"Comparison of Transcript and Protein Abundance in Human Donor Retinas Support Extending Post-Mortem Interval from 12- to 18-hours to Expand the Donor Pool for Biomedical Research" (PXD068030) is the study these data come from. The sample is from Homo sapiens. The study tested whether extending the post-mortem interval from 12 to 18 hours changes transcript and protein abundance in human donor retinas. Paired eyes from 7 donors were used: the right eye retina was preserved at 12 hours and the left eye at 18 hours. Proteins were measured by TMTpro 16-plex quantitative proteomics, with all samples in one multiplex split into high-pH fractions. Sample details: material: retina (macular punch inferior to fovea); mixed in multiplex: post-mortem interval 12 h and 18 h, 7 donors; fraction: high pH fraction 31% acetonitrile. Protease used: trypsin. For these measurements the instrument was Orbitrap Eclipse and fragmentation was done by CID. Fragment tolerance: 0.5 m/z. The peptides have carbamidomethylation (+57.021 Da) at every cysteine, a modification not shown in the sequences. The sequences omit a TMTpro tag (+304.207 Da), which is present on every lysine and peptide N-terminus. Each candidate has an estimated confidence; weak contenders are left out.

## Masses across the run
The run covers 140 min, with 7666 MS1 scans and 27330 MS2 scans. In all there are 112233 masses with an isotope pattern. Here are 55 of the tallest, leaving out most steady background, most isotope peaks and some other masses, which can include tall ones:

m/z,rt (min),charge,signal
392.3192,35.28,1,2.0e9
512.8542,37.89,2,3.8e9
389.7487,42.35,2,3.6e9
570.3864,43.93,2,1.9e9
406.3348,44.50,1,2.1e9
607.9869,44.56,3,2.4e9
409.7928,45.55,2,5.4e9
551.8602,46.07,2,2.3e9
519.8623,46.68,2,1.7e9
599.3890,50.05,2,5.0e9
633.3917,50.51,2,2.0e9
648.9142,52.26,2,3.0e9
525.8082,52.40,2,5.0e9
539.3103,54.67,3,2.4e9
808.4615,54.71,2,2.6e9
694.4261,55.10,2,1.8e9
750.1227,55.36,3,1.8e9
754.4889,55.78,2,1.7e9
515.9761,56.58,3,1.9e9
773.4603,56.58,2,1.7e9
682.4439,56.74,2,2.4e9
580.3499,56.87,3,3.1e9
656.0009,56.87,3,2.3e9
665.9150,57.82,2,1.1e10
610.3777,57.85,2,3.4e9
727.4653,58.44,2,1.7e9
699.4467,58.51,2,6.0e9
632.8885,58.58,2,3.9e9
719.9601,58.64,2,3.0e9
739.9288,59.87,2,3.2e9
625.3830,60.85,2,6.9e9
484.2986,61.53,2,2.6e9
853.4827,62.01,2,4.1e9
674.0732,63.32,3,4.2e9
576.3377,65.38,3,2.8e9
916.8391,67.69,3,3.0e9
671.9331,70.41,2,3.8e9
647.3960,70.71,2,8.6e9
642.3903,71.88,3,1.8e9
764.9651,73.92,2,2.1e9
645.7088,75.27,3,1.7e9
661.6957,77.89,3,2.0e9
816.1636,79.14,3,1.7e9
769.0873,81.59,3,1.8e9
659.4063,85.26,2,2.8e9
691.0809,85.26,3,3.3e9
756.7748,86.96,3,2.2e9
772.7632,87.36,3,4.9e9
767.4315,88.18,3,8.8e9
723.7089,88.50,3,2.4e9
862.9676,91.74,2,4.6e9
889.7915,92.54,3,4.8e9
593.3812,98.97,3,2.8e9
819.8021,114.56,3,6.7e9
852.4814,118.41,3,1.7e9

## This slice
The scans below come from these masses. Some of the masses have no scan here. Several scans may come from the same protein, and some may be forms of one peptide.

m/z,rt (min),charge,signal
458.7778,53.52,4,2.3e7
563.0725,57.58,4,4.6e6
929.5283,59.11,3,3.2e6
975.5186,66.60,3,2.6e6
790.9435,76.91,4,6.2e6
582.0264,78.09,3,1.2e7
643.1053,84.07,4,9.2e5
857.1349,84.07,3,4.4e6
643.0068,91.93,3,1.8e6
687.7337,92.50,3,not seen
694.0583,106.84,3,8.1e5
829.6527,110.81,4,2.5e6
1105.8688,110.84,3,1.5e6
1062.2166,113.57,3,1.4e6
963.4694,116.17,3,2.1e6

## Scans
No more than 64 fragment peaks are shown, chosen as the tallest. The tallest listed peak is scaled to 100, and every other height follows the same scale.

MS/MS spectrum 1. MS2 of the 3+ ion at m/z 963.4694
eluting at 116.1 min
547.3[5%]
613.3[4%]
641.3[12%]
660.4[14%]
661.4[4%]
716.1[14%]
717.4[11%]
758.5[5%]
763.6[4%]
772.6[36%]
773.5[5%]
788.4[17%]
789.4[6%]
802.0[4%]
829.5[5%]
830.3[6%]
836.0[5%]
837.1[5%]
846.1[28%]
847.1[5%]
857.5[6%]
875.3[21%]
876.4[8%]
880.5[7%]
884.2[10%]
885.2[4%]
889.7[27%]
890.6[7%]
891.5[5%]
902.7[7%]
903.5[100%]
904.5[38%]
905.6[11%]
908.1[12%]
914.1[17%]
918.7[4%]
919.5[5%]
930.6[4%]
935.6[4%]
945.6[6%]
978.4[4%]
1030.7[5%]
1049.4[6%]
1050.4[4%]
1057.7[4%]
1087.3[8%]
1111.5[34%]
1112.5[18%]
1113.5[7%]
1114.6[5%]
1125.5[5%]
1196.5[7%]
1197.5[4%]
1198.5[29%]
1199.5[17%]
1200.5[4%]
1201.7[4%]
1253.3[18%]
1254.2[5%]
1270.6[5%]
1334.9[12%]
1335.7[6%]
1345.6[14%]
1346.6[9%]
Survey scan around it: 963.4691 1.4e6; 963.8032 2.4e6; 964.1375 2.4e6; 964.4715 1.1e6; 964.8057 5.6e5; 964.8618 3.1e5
Putative peptide: EIIGWPGGSGDGIFSPGGAISNMYAM (0.90)
From: Glutamate decarboxylase 2 (GAD2, Q05329)
Peak identities:
547.3	b2
660.4	b3
661.4	b3 isotope
716.1	y6 or b12^2+
717.4	b4
772.6	b13^2+
846.1	b14^2+
889.7	b15^2+
903.5	b5
904.5	b5 isotope
1087.3	b20^2+
1111.5	y11
1112.5	y11 isotope
1198.5	y12
1199.5	y12 isotope
1253.3	b23^2+
1334.9	b24^2+
1345.6	y13
1346.6	y13 isotope

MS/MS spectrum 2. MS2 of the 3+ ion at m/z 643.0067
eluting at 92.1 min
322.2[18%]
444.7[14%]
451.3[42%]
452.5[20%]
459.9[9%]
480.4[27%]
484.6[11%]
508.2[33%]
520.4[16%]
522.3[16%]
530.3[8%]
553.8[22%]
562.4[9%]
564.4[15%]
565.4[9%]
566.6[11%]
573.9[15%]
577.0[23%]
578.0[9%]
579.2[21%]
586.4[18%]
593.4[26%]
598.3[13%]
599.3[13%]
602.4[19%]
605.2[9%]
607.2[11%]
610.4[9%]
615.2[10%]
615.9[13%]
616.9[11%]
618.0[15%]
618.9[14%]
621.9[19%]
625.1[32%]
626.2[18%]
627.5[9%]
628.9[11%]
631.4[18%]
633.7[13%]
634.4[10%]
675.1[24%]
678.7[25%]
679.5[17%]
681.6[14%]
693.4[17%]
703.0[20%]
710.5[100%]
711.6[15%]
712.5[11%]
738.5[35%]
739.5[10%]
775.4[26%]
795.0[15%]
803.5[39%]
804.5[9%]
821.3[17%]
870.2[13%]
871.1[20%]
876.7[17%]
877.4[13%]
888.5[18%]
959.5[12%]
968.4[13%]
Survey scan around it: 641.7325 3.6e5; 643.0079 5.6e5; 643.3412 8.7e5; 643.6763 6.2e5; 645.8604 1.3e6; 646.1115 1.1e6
Putative peptide: ELLDLAM[+15.9949]QNAWFR (0.99)
From: ATP-dependent RNA helicase DDX42 (DDX42, Q86XP3)
Peak identities:
322.2	y2
480.4	b6^2+
484.6	y7^2+
508.2	y3
520.4	y8^2+
553.8	b7^2+
577.0	y9^2+
579.2	y4
618.0	b8^2+
634.4	y10^2+
693.4	y5
710.5	b10^2+
738.5	y12-H2O^2+
775.4	b4
803.5	b11^2+
821.3	y6
888.5	b5
959.5	b6
968.4	y7

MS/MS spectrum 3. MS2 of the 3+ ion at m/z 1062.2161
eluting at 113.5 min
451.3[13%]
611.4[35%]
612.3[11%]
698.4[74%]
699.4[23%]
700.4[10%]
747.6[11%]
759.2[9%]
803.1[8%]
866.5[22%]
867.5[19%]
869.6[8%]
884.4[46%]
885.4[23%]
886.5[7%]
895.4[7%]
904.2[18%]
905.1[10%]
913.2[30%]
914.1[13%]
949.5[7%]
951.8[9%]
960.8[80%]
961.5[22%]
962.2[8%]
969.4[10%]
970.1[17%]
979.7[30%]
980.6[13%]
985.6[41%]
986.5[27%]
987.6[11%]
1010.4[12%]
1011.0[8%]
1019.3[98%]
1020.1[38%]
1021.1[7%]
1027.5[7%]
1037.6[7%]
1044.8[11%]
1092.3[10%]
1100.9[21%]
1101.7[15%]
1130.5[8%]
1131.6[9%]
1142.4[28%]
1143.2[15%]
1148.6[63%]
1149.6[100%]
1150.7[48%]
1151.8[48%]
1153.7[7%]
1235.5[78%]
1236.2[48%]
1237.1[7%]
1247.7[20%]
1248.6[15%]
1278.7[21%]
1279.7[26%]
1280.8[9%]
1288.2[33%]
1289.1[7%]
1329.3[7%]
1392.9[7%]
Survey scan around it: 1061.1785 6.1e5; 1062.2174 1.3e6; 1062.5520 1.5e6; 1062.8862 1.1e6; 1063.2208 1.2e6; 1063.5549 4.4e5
Putative peptide: FIDSVLGLENTEDSLVYTWSCK (0.99)
From: 5'-nucleotidase domain-containing protein 1 (NT5DC1, Q5TFE4)
Peak identities:
451.3	y1
611.4	y2
612.3	y2 isotope
698.4	y3
699.4	y3 isotope
747.6	b11^2+
803.1	b12-H2O^2+
866.5	b5
869.6	b13^2+
884.4	y4
885.4	y4 isotope
904.2	b14-H2O^2+
913.2	b14^2+
969.4	b15^2+
979.7	b6
980.6	b6 isotope
985.6	y5
986.5	y5 isotope
1019.3	b16^2+
1100.9	b17^2+
1130.5	y6-H2O
1131.6	b8-H2O or y6-NH3
1148.6	y6
1149.6	b8
1150.7	b8 isotope
1247.7	y7
1248.6	y7 isotope
1278.7	b9
1392.9	b10

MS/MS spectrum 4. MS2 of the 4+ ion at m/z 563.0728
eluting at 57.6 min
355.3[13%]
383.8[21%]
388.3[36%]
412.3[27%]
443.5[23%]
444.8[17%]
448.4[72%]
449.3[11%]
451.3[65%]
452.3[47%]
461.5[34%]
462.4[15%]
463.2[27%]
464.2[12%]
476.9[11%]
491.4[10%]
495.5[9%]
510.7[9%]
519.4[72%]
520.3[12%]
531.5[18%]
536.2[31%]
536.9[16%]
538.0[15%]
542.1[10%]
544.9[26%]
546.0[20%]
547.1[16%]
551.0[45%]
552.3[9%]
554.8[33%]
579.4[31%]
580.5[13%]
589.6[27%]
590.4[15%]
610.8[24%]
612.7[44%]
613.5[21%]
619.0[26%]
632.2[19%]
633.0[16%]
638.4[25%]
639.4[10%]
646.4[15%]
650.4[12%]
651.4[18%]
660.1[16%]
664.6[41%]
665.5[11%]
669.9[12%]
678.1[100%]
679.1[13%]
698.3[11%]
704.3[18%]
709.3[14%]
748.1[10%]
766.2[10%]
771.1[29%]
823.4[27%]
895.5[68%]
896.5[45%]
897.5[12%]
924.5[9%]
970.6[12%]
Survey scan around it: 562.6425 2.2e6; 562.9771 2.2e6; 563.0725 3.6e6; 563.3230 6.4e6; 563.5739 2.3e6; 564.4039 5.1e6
Putative peptide: DAFAGGVKPFELHPR (0.99)
From: Tectonin beta-propeller repeat-containing protein 2 (TECPR2, O15040)
Peak identities:
448.4	y7^2+
461.5	b7^2+
491.4	b2
638.4	b3
639.4	b3 isotope
651.4	y5
664.6	y8^2+
678.1	b8^2+
709.3	b4
771.1	y11^2+
823.4	b6
895.5	y7
896.5	y7 isotope

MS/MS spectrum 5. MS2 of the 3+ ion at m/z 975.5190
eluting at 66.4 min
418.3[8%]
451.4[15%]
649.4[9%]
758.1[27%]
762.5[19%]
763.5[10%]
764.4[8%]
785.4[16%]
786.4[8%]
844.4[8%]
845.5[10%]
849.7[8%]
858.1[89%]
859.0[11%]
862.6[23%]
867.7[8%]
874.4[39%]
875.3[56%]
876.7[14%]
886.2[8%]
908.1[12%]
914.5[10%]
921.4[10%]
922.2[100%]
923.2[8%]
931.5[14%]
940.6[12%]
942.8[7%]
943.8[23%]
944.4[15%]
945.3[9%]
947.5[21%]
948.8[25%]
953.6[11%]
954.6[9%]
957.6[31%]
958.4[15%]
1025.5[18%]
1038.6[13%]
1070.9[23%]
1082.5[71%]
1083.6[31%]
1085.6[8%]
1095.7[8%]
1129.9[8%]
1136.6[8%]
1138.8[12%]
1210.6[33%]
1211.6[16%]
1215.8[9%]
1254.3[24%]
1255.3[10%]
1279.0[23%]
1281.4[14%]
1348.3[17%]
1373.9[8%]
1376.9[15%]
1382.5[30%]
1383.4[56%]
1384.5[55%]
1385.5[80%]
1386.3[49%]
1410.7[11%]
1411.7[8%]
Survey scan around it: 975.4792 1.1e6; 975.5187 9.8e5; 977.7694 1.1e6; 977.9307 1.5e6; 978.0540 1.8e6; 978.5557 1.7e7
Putative peptide: LCALLYGDAEKPAESGGSQPPR (0.99)
From: Glutamate decarboxylase 2 (GAD2, Q05329)
Peak identities:
418.3	b1
649.4	b3
758.1	y12^2+
762.5	b4
763.5	b4 isotope
785.4	y8
786.4	y8 isotope
858.1	y14^2+
875.3	b5
914.5	y9
922.2	b11^2+
944.4	y16^2+
1025.5	y17^2+
1038.6	b6
1070.9	b14^2+
1082.5	y11
1083.6	y11 isotope
1095.7	b7
1129.9	y19-H2O^2+
1138.8	y19^2+
1210.6	b8
1211.6	b8 isotope
1254.3	y21^2+
1279.0	b19^2+
1410.7	b10
1411.7	b10 isotope

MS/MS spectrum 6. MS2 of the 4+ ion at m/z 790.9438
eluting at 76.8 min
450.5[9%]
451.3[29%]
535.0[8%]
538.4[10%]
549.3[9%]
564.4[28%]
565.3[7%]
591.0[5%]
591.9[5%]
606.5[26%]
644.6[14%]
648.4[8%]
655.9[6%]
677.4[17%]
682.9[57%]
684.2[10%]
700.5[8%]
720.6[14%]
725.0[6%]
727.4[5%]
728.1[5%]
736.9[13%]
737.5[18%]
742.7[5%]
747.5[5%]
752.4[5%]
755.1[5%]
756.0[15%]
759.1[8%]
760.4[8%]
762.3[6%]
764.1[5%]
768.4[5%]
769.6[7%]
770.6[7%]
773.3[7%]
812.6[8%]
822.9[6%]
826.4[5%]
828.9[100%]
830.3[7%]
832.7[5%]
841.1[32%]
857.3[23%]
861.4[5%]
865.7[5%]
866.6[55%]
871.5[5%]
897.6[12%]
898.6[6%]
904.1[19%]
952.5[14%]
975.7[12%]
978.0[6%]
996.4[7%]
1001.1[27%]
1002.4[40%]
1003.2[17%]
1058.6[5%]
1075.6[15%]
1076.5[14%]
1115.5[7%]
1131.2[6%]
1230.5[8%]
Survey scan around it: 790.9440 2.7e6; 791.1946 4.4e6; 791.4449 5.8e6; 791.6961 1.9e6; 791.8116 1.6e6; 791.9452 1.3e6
Putative peptide: YKPVDVEALGLHDYCDIIK (0.99)
From: Bromodomain-containing protein 4 (BRD4, O60885)
Peak identities:
451.3	y1
564.4	y2
565.3	y2 isotope
606.5	b5^2+
644.6	b12^3+
655.9	b6^2+
677.4	y3
682.9	b13^3+
720.6	b7^2+
756.0	b8^2+
760.4	y10-H2O^2+
769.6	y10^2+
812.6	b9^2+
828.9	b16^3+
841.1	b10^2+
861.4	y12^2+
866.6	b17^3+
897.6	b11^2+
952.5	y5
975.7	y14^2+
1115.5	y6
1131.2	y17^2+
1230.5	y7

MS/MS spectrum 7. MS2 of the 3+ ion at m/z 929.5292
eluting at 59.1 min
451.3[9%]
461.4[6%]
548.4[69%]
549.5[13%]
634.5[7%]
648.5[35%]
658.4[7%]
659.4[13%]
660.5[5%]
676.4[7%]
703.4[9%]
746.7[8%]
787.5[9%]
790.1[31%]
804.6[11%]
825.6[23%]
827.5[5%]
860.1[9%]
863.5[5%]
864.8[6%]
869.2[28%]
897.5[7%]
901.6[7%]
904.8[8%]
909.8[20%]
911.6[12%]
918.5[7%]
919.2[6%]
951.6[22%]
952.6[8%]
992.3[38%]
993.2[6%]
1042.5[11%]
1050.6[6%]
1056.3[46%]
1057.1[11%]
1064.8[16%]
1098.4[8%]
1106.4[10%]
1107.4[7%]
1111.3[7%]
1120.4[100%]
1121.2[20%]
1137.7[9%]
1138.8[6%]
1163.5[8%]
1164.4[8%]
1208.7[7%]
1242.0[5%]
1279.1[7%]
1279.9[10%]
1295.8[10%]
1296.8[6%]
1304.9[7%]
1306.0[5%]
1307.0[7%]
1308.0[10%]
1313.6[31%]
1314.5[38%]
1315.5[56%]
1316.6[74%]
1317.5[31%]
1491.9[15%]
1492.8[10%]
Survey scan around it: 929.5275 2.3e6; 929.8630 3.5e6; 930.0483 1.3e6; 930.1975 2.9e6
Putative peptide: GVLECKPGEASVFQQPK (0.99)
From: Exocyst complex component 2 (EXOC2, Q96KP1)
Peak identities:
451.3	y1
461.4	b2
548.4	y2
549.5	y2 isotope
648.5	b6^2+
658.4	y3-H2O
659.4	y3-NH3
660.5	y3-NH3 isotope
676.4	y3
703.4	b4
746.7	y11^2+
787.5	y4-NH3
790.1	b9^2+
804.6	y4
825.6	b10^2+
860.1	b11-H2O^2+
863.5	b5
869.2	b11^2+
909.8	b12-H2O^2+
918.5	b12^2+
951.6	y5
952.6	y5 isotope
992.3	b13^2+
1042.5	y13^2+
1050.6	y6
1056.3	b14^2+
1111.3	b15-H2O^2+
1120.4	b15^2+
1137.7	y7
1138.8	y7 isotope
1163.5	y15^2+
1208.7	y8
1295.8	b6
1296.8	b6 isotope
1491.9	y11
1492.8	y11 isotope

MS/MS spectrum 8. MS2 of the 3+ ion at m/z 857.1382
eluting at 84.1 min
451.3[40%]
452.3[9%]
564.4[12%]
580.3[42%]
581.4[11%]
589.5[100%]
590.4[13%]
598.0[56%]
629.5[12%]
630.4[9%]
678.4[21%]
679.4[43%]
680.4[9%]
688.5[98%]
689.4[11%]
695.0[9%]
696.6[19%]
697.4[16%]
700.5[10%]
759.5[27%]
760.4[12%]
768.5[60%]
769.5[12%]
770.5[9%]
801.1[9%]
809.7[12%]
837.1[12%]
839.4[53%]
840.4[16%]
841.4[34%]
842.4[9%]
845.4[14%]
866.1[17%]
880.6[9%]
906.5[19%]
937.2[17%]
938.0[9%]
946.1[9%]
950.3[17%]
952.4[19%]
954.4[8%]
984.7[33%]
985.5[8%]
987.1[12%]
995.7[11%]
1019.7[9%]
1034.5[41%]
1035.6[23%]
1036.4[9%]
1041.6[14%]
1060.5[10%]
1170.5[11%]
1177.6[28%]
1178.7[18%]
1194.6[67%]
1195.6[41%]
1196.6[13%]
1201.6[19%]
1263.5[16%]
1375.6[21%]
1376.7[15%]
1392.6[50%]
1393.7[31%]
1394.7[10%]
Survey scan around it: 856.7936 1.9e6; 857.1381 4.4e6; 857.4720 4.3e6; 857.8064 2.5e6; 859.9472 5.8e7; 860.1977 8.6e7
Putative peptide: VLLEFQCPTPQICVEK (0.99)
From: Choline transporter-like protein 2 (SLC44A2, Q8IWA5)
Peak identities:
451.3	y1
452.3	y1 isotope
580.3	y2
581.4	y2 isotope
589.5	y7^2+
679.4	y3
680.4	y3 isotope
688.5	y9^2+
759.5	b4
760.4	b4 isotope
768.5	y10^2+
809.7	b11^2+
839.4	y4
840.4	y4 isotope
866.1	b12^2+
906.5	b5
946.1	b13^2+
952.4	y5
995.7	b14^2+
1034.5	b6
1035.6	b6 isotope
1177.6	y7
1178.7	y7 isotope
1194.6	b7
1195.6	b7 isotope
1375.6	y9
1376.7	y9 isotope
1392.6	b9
1393.7	b9 isotope

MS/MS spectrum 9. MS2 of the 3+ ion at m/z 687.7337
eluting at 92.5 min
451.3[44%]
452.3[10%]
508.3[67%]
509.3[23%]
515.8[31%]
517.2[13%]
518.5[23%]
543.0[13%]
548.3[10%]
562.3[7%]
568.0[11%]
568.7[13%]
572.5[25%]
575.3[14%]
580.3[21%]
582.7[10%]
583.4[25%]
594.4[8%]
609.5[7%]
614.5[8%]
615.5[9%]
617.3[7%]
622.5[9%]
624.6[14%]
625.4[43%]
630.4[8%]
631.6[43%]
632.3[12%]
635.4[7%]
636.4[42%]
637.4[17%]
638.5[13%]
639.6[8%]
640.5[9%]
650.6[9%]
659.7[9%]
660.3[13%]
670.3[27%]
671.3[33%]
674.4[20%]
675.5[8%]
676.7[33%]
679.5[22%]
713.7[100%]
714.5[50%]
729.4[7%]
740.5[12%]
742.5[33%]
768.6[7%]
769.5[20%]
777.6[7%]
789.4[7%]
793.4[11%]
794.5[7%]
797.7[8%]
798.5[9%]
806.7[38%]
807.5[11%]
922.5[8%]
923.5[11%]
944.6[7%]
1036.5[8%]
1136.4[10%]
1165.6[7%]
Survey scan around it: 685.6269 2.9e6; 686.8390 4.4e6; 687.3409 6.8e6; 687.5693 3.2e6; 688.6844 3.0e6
Putative peptide: VILYELENFQGK (0.99)
From: Beta-crystallin B3 (CRYBB3, P26998)
Peak identities:
451.3	y1
452.3	y1 isotope
508.3	y2
509.3	y2 isotope
517.2	b2
518.5	b6^2+
630.4	b3
636.4	y3
637.4	y3 isotope
713.7	b9^2+
768.6	b10-H2O^2+
777.6	b10^2+
793.4	b4
794.5	b4 isotope
922.5	b5

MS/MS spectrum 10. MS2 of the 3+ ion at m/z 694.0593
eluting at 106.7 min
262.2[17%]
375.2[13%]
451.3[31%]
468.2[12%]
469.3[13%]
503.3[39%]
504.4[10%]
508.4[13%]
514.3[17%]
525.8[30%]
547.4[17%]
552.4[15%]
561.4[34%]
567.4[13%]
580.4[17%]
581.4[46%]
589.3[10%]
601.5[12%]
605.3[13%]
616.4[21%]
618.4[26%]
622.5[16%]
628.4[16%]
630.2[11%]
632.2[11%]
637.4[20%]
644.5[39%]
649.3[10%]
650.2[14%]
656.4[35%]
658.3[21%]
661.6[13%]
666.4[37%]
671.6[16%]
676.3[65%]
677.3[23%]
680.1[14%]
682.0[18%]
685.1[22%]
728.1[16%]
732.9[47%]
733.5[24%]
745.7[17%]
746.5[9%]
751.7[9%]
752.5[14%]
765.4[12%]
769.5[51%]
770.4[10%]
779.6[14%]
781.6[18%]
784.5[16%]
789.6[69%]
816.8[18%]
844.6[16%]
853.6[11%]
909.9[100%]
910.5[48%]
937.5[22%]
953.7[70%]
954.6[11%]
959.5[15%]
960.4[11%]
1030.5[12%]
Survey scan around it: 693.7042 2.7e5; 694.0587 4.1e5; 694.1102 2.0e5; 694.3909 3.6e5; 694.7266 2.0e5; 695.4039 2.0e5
Putative peptide: YTSLPALADDILQLSR (0.90)
From: Mitoguardin 2 (MIGA2, Q7L4E1)
Peak identities:
262.2	y2
375.2	y3
468.2	b1
503.3	y4
504.4	y4 isotope
552.4	b8-H2O^2+ or b2-NH3
561.4	b8^2+
616.4	y5
628.4	a3
656.4	b3 or y12^2+
676.3	b10^2+
732.9	b11^2+
769.5	b4
770.4	b4 isotope
789.6	b12^2+
844.6	y7 or b13-H2O^2+
853.6	b13^2+
909.9	b14^2+
937.5	b6
953.7	b15^2+
959.5	y8
960.4	y8 isotope
1030.5	y9

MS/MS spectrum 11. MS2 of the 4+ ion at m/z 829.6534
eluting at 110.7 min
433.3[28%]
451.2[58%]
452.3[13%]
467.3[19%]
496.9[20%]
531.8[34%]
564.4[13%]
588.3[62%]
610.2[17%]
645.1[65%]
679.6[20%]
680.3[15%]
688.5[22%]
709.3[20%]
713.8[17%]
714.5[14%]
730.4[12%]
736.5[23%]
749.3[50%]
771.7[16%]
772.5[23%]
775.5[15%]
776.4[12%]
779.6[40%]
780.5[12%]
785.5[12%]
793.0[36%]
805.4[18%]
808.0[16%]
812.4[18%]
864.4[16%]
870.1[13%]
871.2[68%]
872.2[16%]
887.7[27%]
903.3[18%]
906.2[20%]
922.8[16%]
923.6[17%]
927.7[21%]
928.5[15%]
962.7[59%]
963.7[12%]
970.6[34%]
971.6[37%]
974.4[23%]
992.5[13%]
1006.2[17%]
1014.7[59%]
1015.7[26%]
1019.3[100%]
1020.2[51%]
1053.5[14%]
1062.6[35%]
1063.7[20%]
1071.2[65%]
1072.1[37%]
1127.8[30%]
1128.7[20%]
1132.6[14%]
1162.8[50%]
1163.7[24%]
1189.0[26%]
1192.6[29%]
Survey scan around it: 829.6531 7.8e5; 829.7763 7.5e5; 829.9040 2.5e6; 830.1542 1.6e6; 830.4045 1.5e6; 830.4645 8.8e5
Putative peptide: QPDCGAEILSSLVVALHDNPWVCDCR (0.99)
From: Leucine-rich repeat, immunoglobulin-like domain and transmembrane domain-containing protein 2 (LRIT2, A6NDA9)
Peak identities:
433.3	b1
496.9	y7^2+
610.2	y4
709.3	y5
736.5	y11^2+
805.4	b4
871.2	y14^2+
887.7	b14^2+
927.7	y15^2+
970.6	b16-H2O^2+ or y16^2+
974.4	y7-H2O
992.5	y7
1014.7	y17^2+
1062.6	b7
1063.7	b7 isotope
1071.2	y18^2+
1127.8	y19^2+
1162.8	b19^2+

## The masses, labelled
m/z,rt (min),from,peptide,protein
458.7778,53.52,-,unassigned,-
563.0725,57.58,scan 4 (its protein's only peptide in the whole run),DAFAGGVKPFELHPR,TECPR2 (rests on one peptide)
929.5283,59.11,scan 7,GVLECKPGEASVFQQPK,EXOC2
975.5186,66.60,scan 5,LCALLYGDAEKPAESGGSQPPR,GAD2
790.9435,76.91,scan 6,YKPVDVEALGLHDYCDIIK,BRD4
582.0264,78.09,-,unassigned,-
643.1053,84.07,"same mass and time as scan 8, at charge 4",VLLEFQCPTPQICVEK,SLC44A2
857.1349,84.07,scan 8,VLLEFQCPTPQICVEK,SLC44A2
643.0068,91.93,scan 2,ELLDLAM[+15.9949]QNAWFR,DDX42
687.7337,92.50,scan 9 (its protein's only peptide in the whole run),VILYELENFQGK,CRYBB3 (rests on one peptide)
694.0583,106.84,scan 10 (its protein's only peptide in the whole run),YTSLPALADDILQLSR,MIGA2 (rests on one peptide)
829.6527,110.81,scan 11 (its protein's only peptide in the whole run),QPDCGAEILSSLVVALHDNPWVCDCR,LRIT2 (rests on one peptide)
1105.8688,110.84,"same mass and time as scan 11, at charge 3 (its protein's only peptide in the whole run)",QPDCGAEILSSLVVALHDNPWVCDCR,LRIT2 (rests on one peptide)
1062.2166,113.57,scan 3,FIDSVLGLENTEDSLVYTWSCK,NT5DC1
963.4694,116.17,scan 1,EIIGWPGGSGDGIFSPGGAISNMYAM,GAD2

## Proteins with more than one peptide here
- Scans 1 and 5: 2 peptides of Glutamate decarboxylase 2 (GAD2, Q05329). These scans cover residues 44-65 and 226-251 of its 585 residues.